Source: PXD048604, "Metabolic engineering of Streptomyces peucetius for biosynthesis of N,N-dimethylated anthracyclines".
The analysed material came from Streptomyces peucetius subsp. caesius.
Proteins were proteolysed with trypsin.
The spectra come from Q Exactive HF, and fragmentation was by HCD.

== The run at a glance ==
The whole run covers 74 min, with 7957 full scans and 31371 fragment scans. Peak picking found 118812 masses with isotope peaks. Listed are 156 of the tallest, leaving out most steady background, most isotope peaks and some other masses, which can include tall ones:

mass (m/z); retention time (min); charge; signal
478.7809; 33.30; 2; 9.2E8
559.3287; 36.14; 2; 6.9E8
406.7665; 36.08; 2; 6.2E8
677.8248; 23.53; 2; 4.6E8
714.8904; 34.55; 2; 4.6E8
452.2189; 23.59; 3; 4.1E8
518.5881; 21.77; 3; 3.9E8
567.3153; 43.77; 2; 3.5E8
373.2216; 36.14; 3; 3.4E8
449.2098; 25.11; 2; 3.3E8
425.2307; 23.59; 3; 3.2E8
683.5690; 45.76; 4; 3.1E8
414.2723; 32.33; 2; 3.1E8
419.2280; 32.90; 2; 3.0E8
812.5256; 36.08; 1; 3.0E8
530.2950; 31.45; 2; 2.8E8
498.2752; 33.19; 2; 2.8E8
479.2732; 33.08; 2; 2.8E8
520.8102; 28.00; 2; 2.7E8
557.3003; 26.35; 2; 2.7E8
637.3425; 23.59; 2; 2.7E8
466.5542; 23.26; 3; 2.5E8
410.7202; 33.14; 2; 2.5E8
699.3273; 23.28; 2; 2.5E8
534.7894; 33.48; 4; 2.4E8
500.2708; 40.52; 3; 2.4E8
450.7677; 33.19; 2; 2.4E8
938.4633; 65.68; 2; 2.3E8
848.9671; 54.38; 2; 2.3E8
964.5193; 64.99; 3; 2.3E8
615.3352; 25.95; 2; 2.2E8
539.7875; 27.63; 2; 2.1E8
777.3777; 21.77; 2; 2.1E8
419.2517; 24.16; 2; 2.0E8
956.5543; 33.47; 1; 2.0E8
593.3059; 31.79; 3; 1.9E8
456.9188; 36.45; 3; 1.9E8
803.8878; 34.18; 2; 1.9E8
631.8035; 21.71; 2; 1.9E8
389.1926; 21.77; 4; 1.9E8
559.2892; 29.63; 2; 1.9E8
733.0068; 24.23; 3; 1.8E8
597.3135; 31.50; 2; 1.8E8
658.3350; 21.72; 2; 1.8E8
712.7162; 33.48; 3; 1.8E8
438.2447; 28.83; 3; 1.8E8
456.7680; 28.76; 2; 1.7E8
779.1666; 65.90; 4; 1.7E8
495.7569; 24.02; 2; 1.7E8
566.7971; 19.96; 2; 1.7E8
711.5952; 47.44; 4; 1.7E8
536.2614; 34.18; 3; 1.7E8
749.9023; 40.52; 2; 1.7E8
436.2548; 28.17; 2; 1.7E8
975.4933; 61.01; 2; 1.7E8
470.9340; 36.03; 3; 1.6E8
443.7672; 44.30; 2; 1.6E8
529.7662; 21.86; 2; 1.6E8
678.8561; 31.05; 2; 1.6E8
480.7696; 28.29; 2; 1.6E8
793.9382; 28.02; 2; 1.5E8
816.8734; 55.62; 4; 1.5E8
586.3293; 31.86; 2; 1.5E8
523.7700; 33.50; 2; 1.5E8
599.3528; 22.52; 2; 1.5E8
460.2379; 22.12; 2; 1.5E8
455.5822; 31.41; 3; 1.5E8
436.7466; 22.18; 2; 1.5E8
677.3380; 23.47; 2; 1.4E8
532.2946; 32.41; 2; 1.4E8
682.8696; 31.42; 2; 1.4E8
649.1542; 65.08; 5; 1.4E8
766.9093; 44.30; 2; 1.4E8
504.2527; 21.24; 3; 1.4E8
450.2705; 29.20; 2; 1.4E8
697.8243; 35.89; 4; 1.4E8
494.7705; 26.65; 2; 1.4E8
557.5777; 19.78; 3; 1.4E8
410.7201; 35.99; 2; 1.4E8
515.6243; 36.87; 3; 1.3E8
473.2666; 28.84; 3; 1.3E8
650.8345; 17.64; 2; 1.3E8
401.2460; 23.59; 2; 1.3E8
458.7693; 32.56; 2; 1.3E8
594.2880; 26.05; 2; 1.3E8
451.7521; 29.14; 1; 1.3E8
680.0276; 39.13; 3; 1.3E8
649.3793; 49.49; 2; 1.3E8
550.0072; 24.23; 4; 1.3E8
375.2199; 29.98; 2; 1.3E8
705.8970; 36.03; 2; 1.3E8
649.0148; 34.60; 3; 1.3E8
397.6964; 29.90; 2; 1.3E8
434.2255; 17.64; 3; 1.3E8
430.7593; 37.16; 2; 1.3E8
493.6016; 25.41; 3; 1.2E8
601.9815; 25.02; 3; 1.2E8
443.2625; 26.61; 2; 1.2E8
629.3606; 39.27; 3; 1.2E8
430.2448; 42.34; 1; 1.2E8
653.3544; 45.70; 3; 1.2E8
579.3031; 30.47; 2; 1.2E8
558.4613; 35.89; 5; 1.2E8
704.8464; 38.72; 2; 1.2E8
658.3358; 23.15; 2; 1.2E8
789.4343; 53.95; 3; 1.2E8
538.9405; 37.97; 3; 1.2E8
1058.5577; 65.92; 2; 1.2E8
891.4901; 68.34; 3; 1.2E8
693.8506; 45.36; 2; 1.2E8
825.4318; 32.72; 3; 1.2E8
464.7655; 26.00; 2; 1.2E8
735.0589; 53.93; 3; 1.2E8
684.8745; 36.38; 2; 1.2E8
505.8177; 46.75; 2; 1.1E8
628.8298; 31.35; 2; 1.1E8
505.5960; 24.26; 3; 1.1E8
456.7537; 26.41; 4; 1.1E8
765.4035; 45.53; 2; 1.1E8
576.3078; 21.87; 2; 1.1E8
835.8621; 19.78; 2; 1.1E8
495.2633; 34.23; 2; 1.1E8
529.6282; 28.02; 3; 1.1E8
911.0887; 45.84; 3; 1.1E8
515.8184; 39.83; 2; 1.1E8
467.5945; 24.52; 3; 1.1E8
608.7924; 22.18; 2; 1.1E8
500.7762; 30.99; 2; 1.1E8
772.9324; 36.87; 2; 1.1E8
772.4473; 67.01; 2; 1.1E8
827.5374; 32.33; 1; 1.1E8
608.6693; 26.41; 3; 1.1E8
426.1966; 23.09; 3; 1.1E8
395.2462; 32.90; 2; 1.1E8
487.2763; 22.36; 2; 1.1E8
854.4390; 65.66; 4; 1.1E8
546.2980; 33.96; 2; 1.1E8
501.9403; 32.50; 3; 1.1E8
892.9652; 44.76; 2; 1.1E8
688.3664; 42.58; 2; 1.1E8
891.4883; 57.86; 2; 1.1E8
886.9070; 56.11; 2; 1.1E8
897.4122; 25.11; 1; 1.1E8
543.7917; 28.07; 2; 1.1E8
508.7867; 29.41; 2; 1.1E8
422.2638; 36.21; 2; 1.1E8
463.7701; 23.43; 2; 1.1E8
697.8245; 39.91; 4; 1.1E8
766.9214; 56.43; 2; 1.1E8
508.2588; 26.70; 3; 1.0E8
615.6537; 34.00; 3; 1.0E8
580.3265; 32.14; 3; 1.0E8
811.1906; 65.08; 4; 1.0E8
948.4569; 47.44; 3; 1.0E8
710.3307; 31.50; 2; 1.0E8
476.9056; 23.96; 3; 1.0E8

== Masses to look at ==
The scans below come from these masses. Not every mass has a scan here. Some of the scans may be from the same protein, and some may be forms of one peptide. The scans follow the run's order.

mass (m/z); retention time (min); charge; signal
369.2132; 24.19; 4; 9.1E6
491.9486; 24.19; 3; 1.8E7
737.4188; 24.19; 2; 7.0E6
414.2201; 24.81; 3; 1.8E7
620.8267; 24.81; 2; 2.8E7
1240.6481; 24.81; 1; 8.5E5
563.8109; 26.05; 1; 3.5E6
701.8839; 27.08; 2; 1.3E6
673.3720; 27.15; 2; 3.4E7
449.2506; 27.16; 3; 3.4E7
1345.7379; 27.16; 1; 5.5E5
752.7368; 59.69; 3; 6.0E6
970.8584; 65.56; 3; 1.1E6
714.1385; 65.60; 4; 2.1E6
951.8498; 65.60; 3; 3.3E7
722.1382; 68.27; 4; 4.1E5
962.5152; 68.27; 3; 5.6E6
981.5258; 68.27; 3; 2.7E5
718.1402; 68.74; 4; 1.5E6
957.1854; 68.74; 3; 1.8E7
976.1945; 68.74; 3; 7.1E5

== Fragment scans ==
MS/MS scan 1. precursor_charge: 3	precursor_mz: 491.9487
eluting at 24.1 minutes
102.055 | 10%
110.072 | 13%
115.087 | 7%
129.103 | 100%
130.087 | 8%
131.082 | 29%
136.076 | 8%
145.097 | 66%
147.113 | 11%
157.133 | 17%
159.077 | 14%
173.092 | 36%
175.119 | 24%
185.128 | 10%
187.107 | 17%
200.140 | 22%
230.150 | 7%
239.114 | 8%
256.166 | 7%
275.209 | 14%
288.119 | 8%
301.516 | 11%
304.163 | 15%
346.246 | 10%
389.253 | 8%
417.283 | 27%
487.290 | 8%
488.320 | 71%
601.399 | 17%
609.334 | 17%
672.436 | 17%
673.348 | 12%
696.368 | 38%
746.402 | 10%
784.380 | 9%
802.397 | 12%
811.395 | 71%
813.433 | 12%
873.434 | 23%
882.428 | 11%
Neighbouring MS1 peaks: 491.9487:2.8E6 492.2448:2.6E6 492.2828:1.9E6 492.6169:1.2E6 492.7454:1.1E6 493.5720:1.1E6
Fragment annotation: 147.113 y1+; 275.209 y2+; 346.246 y3+; 417.283 y4+; 488.320 y5+; 601.399 y6+; 672.436 y7+; 159.077 b2+; 487.290 b5+; 673.348 b7+; 802.397 b8+; 873.434 b9+; 129.103 y1-H2O+; 130.087 y1-NH3+; 784.380 b8-H2O+; 131.082 a2+; 256.166 int. AIA; 102.055 immonium E
Proposed peptide: SATKVDAEAIAAAKK, 0.99
From: D-3-phosphoglycerate dehydrogenase (serA, A0ABY6IC59)
Looks chimeric with: TADSGYLTR, 2+, precursor 492.24. Ions: 173.092 b2+; 175.119 y1+; 288.119 b3+; 389.253 y3+; 609.334 y5+; 696.368 y6+; 811.395 y7+; 882.428 y8+

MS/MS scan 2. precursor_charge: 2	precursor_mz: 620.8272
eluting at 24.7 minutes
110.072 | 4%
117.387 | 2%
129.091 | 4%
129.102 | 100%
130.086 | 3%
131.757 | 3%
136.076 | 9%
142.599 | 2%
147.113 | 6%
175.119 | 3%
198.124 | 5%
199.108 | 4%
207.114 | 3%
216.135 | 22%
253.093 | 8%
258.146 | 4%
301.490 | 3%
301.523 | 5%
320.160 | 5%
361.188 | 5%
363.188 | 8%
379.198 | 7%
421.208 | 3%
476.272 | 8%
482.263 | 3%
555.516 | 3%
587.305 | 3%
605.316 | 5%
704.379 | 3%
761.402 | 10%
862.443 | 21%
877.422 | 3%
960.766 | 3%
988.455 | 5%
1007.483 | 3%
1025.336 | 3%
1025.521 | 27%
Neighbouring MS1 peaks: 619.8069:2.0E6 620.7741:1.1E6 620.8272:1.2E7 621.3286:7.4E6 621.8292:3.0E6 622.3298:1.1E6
Fragment annotation: 147.113 y1+; 363.188 y3+; 476.272 y4+; 605.316 y5+; 704.379 y6+; 761.402 y7+; 862.443 y8+; 1025.521 y9+; 216.135 b2+; 379.198 b3+; 129.102 y1-H2O+; 130.086 y1-NH3+; 258.146 y2-H2O+; 587.305 y5-H2O+; 198.124 b2-H2O+; 199.108 b2-NH3+; 361.188 b3-H2O+; 421.208 int. YTGV; 136.076 immonium Y
Proposed peptide: SKYTGVELSEK, 0.99
From: D-3-phosphoglycerate dehydrogenase (serA, A0ABY6IC59)

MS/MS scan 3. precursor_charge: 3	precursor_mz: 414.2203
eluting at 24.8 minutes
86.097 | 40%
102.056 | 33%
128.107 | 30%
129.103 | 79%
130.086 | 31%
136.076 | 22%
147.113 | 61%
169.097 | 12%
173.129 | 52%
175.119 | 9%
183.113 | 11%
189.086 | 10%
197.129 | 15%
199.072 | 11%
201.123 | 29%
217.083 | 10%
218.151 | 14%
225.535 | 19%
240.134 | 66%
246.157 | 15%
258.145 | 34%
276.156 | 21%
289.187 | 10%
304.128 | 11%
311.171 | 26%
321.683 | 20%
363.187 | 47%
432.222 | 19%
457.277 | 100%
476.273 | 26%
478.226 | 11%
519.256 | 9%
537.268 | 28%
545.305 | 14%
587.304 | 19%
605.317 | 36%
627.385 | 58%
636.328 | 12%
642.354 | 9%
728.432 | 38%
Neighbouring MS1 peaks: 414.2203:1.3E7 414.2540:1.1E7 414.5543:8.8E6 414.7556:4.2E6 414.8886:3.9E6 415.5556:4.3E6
Same neutral mass as scan 2, in a different charge state and at about the same time. The peaks in common include that scan's y1+, y3+, y4+ and y5+.
Fragment annotation: 147.113 y1+; 276.156 y2+; 363.187 y3+; 476.273 y4+; 605.317 y5+; 537.268 b5+; 129.103 y1-H2O+; 130.086 y1-NH3+; 258.145 y2-H2O+; 587.304 y5-H2O+; 519.256 b5-H2O+; 86.097 immonium L/I; 102.056 immonium E; 136.076 immonium Y
Proposed peptide: SKYTGVELSEK, 0.99
From: D-3-phosphoglycerate dehydrogenase (serA, A0ABY6IC59)
Looks chimeric with: VTGIPAAAK, 2+, precursor 414.25. Ions: 201.123 b2+; 218.151 y2+; 289.187 y3+; 457.277 y5+; 627.385 y7+; 728.432 y8+

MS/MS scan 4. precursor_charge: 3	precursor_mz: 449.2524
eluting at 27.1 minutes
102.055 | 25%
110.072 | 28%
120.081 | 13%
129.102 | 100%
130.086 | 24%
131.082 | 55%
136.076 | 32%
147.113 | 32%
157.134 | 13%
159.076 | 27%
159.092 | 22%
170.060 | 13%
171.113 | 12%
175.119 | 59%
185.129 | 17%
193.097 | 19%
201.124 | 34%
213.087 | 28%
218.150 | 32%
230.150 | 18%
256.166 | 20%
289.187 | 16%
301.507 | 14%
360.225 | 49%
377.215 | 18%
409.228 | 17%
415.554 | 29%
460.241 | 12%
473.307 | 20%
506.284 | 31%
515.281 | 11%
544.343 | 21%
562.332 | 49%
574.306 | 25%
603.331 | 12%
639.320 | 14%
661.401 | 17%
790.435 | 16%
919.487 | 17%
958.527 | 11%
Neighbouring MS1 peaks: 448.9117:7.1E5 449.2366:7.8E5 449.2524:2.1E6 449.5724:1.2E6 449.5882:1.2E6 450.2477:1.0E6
Relative to scan 1, the neutral mass is about 128.09 Da lighter. Shared peaks include scan 1's b2+ and y1+. Moved by the same mass: that scan's y4+ to 289.187 (y3+ here), y5+ to 360.225 (y4+ here), y6+ to 473.307 (y5+ here), y7+ to 544.343 (y6+ here).
Fragment annotation: 147.113 y1+; 218.150 y2+; 289.187 y3+; 360.225 y4+; 473.307 y5+; 544.343 y6+; 958.527 y10+; 159.076 b2+; 129.102 y1-H2O+; 130.086 y1-NH3+; 201.124 y2-NH3+; 131.082 a2+; 256.166 int. AIA; 102.055 immonium E
Proposed peptide: SATKVDAEAIAAAK, 0.99
From: D-3-phosphoglycerate dehydrogenase (serA, A0ABY6IC59)

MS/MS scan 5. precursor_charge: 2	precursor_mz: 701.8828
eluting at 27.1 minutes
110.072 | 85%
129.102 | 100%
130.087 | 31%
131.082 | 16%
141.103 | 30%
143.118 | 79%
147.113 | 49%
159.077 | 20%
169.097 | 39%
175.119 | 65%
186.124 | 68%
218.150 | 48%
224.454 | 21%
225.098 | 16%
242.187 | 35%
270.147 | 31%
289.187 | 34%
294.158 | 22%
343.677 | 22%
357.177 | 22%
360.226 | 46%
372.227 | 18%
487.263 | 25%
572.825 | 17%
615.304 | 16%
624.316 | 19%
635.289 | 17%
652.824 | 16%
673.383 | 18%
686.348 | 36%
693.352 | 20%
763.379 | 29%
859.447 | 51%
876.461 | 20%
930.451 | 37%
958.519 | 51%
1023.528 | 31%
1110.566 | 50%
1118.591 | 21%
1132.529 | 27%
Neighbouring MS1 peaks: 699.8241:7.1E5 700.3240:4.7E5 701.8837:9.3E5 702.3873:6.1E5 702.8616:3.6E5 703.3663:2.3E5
Compared with scan 4, this peptide measures about 57.02 Da heavier. The peaks in common include that scan's b2+, y1+, y2+, y3+, y4+ and y10+.
Fragment annotation: 147.113 y1+; 218.150 y2+; 289.187 y3+; 360.226 y4+; 673.383 y7+; 859.447 y9+; 958.519 y10+; 159.077 b2+; 930.451 b9+; 129.102 y1-H2O+; 130.087 y1-NH3+; 357.177 b7-NH3++; 131.082 a2+
Proposed peptide: SATK(+57.02)VDAEAIAAAK, 0.70
From: D-3-phosphoglycerate dehydrogenase (serA, A0ABY6IC59), if the peptide is right

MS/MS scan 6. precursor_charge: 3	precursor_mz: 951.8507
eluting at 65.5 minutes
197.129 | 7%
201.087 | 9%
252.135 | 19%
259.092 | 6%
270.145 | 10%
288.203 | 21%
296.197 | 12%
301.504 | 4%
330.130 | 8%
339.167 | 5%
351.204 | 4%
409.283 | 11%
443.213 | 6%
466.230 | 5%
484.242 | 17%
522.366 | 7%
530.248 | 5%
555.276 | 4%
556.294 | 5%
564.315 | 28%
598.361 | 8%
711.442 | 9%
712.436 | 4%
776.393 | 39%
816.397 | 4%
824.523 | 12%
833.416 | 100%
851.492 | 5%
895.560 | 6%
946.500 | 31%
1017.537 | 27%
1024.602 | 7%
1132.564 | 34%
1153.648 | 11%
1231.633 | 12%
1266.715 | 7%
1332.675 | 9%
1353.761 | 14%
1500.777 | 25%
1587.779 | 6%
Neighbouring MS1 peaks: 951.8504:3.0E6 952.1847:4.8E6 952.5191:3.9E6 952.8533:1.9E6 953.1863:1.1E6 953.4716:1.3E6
Fragment annotation: 288.203 y2+; 564.315 y4+; 776.393 y6+; 833.416 y7+; 946.500 y8+; 1017.537 y9+; 1132.564 y10+; 1231.633 y11+; 1332.675 y12+; 1500.777 y14+; 598.361 b6+; 711.442 b7+; 824.523 b8+; 895.560 b9+; 1024.602 b10+; 1153.648 b11+; 1353.761 b13+; 197.129 int. PV; 201.087 int. AE; 252.135 int. PAT-H2O; 259.092 int. EE; 270.145 int. PAT; 296.197 int. PVV; 330.130 int. AEE; 409.283 int. PVVL; 443.213 int. IAEE; 484.242 int. PATVD; 522.366 int. PVVLI; 555.276 int. PATVDA
Proposed peptide: SSKPVVLIAEELSPATVDALGPDFEIR, 0.99
From: D-3-phosphoglycerate dehydrogenase (serA, A0ABY6IC59)

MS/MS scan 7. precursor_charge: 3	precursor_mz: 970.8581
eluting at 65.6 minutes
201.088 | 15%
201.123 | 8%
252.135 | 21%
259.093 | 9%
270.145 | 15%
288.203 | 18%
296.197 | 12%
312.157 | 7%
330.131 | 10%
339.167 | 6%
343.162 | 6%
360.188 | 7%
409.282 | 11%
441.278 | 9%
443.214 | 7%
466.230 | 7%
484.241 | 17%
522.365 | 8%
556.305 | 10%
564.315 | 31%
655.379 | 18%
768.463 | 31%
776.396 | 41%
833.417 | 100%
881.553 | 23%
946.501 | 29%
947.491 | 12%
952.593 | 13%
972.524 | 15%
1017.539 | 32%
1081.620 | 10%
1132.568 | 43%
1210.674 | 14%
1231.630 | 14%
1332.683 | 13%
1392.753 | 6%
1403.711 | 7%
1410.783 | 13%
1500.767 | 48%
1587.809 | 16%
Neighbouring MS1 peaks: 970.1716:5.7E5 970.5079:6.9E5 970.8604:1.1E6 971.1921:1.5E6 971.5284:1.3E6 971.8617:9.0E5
Against scan 6, the neutral mass is about 57.02 Da heavier. The peaks in common include that scan's y6+, y7+, y8+, y9+, y10+, y11+, y12+ and y14+. Moved by the same mass: that scan's b6+ to 655.379, b7+ to 768.463, b8+ to 881.553, b9+ to 952.593, b10+ to 1081.620.
Fragment annotation: 288.203 y2+; 564.315 y4+; 776.396 y6+; 833.417 y7+; 946.501 y8+; 1017.539 y9+; 1132.568 y10+; 1231.630 y11+; 1332.683 y12+; 1403.711 y13+; 1500.767 y14+; 1587.809 y15+; 360.188 b3+; 556.305 b5+; 655.379 b6+; 768.463 b7+; 881.553 b8+; 441.278 b8++; 952.593 b9+; 1081.620 b10+; 1210.674 b11+; 1410.783 b13+; 343.162 b3-NH3+; 270.145 b5-NH3++; 201.088 int. AE; 201.123 int. LS; 259.093 int. EE; 296.197 int. PVV; 330.131 int. AEE; 409.282 int. PVVL; 443.214 int. IAEE; 484.241 int. PATVD; 522.365 int. PVVLI
Proposed peptide: (+57.02)-SSKPVVLIAEELSPATVDALGPDFEIR, 0.55; or SSK(+57.02)PVVLIAEELSPATVDALGPDFEIR, 0.15
The fragments leave the site open.
From: D-3-phosphoglycerate dehydrogenase (serA, A0ABY6IC59), if the peptide is right

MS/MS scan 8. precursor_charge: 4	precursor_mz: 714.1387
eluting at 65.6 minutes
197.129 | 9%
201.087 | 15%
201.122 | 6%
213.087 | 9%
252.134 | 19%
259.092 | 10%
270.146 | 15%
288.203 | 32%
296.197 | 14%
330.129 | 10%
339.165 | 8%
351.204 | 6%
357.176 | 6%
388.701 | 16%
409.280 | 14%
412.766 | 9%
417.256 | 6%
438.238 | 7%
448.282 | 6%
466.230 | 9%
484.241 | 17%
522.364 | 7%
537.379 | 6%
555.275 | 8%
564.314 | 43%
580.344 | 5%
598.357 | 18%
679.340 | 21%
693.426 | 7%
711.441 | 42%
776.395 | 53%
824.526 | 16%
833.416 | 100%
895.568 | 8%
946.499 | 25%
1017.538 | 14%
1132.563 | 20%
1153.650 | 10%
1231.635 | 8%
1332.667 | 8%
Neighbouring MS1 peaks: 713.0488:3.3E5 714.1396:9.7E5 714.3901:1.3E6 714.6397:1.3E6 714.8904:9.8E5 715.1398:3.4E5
Same neutral mass as scan 6, at another charge and at about the same time. Shared peaks include that scan's y2+, y4+, y6+, y7+, y8+, y9+, y10+ and y11+.
Fragment annotation: 288.203 y2+; 564.314 y4+; 679.340 y5+; 776.395 y6+; 388.701 y6++; 833.416 y7+; 946.499 y8+; 1017.538 y9+; 1132.563 y10+; 1231.635 y11+; 598.357 b6+; 711.441 b7+; 824.526 b8+; 412.766 b8++; 895.568 b9+; 448.282 b9++; 1153.650 b11+; 580.344 b6-H2O+; 693.426 b7-H2O+; 197.129 int. PV; 201.087 int. AE; 201.122 int. LS; 213.087 int. PD; 252.134 int. PAT-H2O; 259.092 int. EE; 270.146 int. PAT; 296.197 int. PVV; 330.129 int. AEE; 357.176 int. SPAT; 409.280 int. PVVL; 484.241 int. PATVD; 522.364 int. PVVLI; 555.275 int. PATVDA
Proposed peptide: SSKPVVLIAEELSPATVDALGPDFEIR, 0.99
From: D-3-phosphoglycerate dehydrogenase (serA, A0ABY6IC59)

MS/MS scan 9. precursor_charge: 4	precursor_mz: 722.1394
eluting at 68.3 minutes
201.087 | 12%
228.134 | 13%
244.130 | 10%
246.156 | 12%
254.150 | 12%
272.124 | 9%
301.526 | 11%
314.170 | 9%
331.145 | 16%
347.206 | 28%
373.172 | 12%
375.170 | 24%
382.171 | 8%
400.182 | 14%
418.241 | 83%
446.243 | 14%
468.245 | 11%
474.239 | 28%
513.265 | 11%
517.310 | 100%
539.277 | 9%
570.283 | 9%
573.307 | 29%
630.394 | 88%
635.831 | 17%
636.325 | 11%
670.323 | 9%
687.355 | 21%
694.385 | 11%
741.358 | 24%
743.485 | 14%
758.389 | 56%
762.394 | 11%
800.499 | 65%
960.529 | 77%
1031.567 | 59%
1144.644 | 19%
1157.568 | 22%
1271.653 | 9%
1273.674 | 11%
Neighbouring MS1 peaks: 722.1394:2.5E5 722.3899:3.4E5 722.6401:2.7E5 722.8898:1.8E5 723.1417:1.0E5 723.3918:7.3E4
Fragment annotation: 246.156 y2+; 347.206 y3+; 418.241 y4+; 517.310 y5+; 630.394 y6+; 743.485 y7+; 800.499 y8+; 960.529 y9+; 1031.567 y10+; 1144.644 y11+; 228.134 b3+; 375.170 b4+; 474.239 b5+; 573.307 b6+; 687.355 b7+; 758.389 b8+; 1157.568 b12+; 670.323 b7-NH3+; 694.385 b8-CH4SO+; 741.358 b8-NH3+; 446.243 a5+; 201.087 int. AE; 244.130 int. TAA; 272.124 int. AAE; 314.170 int. AEL; 331.145 int. C(+57.02)GL; 373.172 int. TAAE; 400.182 int. PTSN; 513.265 int. PTSNI
Proposed peptide: AGVM(+15.99)VVNAPTSNIVTAAELAC(+57.02)GLLVATAR, 0.99
From: D-3-phosphoglycerate dehydrogenase (serA, A0ABY6IC59)

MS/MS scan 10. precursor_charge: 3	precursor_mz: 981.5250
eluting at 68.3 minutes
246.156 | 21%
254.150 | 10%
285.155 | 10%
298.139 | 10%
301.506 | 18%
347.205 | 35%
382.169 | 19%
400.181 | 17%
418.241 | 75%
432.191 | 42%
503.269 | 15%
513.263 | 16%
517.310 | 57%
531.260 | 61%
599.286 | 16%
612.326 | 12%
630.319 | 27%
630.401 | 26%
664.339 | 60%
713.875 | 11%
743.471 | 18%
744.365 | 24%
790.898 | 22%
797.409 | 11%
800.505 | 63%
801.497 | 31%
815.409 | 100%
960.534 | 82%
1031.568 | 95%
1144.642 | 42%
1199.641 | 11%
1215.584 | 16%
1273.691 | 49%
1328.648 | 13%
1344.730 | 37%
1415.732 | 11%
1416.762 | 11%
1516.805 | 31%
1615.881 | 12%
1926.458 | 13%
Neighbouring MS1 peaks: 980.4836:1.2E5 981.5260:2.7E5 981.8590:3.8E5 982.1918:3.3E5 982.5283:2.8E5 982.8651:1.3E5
Against scan 9, the neutral mass is about 57.02 Da heavier. Shared peaks include that scan's y4+, y5+, y6+, y7+, y8+, y9+, y10+ and y11+. Shifted by that mass: scan 9's b3+ to 285.155, b4+ to 432.191, b5+ to 531.260, b7+ to 744.365, b8+ to 815.409.
Fragment annotation: 246.156 y2+; 347.205 y3+; 418.241 y4+; 517.310 y5+; 630.401 y6+; 743.471 y7+; 800.505 y8+; 960.534 y9+; 1031.568 y10+; 1144.642 y11+; 1273.691 y12+; 1344.730 y13+; 1516.805 y15+; 1615.881 y16+; 285.155 b3+; 432.191 b4+; 531.260 b5+; 744.365 b7+; 815.409 b8+; 400.181 int. PTSN
Proposed peptide: (+57.02)-AGVM(+15.99)VVNAPTSNIVTAAELAC(+57.02)GLLVATAR, 0.70
From: D-3-phosphoglycerate dehydrogenase (serA, A0ABY6IC59), if the peptide is right

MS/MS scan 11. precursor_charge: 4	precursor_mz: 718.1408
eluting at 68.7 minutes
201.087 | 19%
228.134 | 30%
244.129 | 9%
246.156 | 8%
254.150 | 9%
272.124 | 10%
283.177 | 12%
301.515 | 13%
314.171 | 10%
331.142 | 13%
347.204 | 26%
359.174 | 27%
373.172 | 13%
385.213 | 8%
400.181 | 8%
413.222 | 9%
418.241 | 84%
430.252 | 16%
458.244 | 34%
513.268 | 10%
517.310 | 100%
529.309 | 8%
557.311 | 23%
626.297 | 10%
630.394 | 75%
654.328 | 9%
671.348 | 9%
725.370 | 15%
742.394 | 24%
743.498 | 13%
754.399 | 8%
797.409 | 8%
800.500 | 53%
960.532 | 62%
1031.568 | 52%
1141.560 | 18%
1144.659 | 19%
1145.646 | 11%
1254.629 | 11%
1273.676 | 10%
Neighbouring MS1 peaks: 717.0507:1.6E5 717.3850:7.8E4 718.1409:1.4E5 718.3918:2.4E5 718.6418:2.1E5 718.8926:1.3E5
Relative to scan 9, the neutral mass is about 15.99 Da lighter. Recurring here: that scan's y3+, y4+, y5+, y6+, y8+, y9+, y10+ and y11+. Moved by the same mass: that scan's b4+ to 359.174, b5+ to 458.244, b6+ to 557.311, b7+ to 671.348, b8+ to 742.394.
Fragment annotation: 246.156 y2+; 347.204 y3+; 418.241 y4+; 517.310 y5+; 630.394 y6+; 800.500 y8+; 960.532 y9+; 1031.568 y10+; 1144.659 y11+; 228.134 b3+; 359.174 b4+; 458.244 b5+; 557.311 b6+; 671.348 b7+; 742.394 b8+; 1141.560 b12+; 654.328 b7-NH3+; 725.370 b8-NH3+; 201.087 int. AE; 244.129 int. TAA; 272.124 int. AAE; 314.171 int. AEL; 331.142 int. C(+57.02)GL; 373.172 int. TAAE; 400.181 int. PTSN; 513.268 int. PTSNI
Proposed peptide: AGVMVVNAPTSNIVTAAELAC(+57.02)GLLVATAR, 0.99
From: D-3-phosphoglycerate dehydrogenase (serA, A0ABY6IC59)

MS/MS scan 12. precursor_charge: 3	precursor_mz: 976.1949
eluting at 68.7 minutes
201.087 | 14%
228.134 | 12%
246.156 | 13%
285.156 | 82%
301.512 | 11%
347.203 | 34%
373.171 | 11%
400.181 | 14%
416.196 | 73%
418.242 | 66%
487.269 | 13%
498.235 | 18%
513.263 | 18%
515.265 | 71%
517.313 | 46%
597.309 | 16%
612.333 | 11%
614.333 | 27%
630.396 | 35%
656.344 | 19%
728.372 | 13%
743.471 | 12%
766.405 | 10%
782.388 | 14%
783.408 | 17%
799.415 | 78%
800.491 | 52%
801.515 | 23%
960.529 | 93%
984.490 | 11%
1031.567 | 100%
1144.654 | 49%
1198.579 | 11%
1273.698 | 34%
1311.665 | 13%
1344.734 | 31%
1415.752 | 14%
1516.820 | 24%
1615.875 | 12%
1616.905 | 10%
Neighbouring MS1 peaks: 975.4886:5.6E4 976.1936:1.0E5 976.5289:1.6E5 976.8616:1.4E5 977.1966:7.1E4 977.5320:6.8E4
Relative to scan 11, this peptide measures about 57.03 Da heavier. Shared peaks include scan 11's y3+, y4+, y5+, y6+, y8+, y9+, y10+ and y11+. Moved by the same mass: scan 11's b3+ to 285.156, b4+ to 416.196, b5+ to 515.265, b6+ to 614.333, b7+ to 728.372.
Fragment annotation: 246.156 y2+; 347.203 y3+; 418.242 y4+; 517.313 y5+; 630.396 y6+; 743.471 y7+; 800.491 y8+; 960.529 y9+; 1031.567 y10+; 1144.654 y11+; 1273.698 y12+; 1344.734 y13+; 1415.752 y14+; 1516.820 y15+; 1615.875 y16+; 285.156 b3+; 416.196 b4+; 515.265 b5+; 614.333 b6+; 728.372 b7+; 799.415 b8+; 1198.579 b12+; 1311.665 b13+; 782.388 b8-NH3+; 487.269 a5+; 201.087 int. AE; 228.134 int. NI; 373.171 int. TAAE; 400.181 int. PTSN; 513.263 int. PTSNI; 612.333 int. PTSNIV
Proposed peptide: (+57.02)-AGVMVVNAPTSNIVTAAELAC(+57.02)GLLVATAR, 0.60
From: D-3-phosphoglycerate dehydrogenase (serA, A0ABY6IC59), if the peptide is right

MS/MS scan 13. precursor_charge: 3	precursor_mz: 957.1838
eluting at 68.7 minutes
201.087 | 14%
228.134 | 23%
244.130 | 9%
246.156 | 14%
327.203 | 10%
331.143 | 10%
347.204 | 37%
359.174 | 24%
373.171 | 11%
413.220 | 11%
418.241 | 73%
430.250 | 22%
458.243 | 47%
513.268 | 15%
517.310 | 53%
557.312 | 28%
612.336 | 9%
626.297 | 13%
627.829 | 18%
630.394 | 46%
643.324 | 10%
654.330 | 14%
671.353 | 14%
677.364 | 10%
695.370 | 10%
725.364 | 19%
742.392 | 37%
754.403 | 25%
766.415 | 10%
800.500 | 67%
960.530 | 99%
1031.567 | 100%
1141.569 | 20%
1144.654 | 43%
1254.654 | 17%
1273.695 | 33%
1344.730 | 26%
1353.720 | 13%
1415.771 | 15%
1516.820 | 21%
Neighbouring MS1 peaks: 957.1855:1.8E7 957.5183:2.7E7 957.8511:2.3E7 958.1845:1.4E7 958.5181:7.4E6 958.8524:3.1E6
Same neutral mass as scan 11, in a different charge state and at about the same time. Recurring here: scan 11's y3+, y4+, y5+, y6+, y8+, y9+, y10+ and y11+.
Fragment annotation: 246.156 y2+; 347.204 y3+; 418.241 y4+; 517.310 y5+; 630.394 y6+; 800.500 y8+; 960.530 y9+; 1031.567 y10+; 1144.654 y11+; 1273.695 y12+; 1344.730 y13+; 1415.771 y14+; 1516.820 y15+; 228.134 b3+; 359.174 b4+; 458.243 b5+; 557.312 b6+; 671.353 b7+; 742.392 b8+; 1141.569 b12+; 1254.654 b13+; 1353.720 b14+; 654.330 b7-NH3+; 725.364 b8-NH3+; 430.250 a5+; 201.087 int. AE; 244.130 int. TAA; 327.203 int. NIV; 331.143 int. C(+57.02)GL; 373.171 int. TAAE; 513.268 int. PTSNI; 612.336 int. PTSNIV
Proposed peptide: AGVMVVNAPTSNIVTAAELAC(+57.02)GLLVATAR, 0.99
From: D-3-phosphoglycerate dehydrogenase (serA, A0ABY6IC59)

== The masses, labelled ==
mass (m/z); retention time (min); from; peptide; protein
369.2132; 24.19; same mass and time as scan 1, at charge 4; SATKVDAEAIAAAKK; serA
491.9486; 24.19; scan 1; SATKVDAEAIAAAKK; serA
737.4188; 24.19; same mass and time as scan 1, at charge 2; SATKVDAEAIAAAKK; serA
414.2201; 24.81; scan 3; SKYTGVELSEK; serA
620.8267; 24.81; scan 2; SKYTGVELSEK; serA
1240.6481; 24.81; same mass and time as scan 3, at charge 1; SKYTGVELSEK; serA
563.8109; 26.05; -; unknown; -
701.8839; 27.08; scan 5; SATK(+57.02)VDAEAIAAAK (uncertain); serA, if the peptide is right
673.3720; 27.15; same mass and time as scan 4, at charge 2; SATKVDAEAIAAAK; serA
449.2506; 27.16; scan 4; SATKVDAEAIAAAK; serA
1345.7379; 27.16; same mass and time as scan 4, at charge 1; SATKVDAEAIAAAK; serA
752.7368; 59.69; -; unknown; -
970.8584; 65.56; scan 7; (+57.02)-SSKPVVLIAEELSPATVDALGPDFEIR (uncertain); serA, if the peptide is right
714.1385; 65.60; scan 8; SSKPVVLIAEELSPATVDALGPDFEIR; serA
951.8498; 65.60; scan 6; SSKPVVLIAEELSPATVDALGPDFEIR; serA
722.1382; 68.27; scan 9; AGVM(+15.99)VVNAPTSNIVTAAELAC(+57.02)GLLVATAR; serA
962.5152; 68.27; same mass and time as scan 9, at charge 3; AGVM(+15.99)VVNAPTSNIVTAAELAC(+57.02)GLLVATAR; serA
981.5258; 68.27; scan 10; (+57.02)-AGVM(+15.99)VVNAPTSNIVTAAELAC(+57.02)GLLVATAR (uncertain); serA, if the peptide is right
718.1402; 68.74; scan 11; AGVMVVNAPTSNIVTAAELAC(+57.02)GLLVATAR; serA
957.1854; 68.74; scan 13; AGVMVVNAPTSNIVTAAELAC(+57.02)GLLVATAR; serA
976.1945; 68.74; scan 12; (+57.02)-AGVMVVNAPTSNIVTAAELAC(+57.02)GLLVATAR (uncertain); serA, if the peptide is right

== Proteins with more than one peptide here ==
- Scans 1, 2, 3, 4, 6, 8, 9, 11 and 13: 5 peptides of D-3-phosphoglycerate dehydrogenase (serA, A0ABY6IC59). These scans cover residues 2-28, 52-66, 88-116 and 133-143 of its 530 residues. Scans 5, 7, 10 and 12 may belong here too.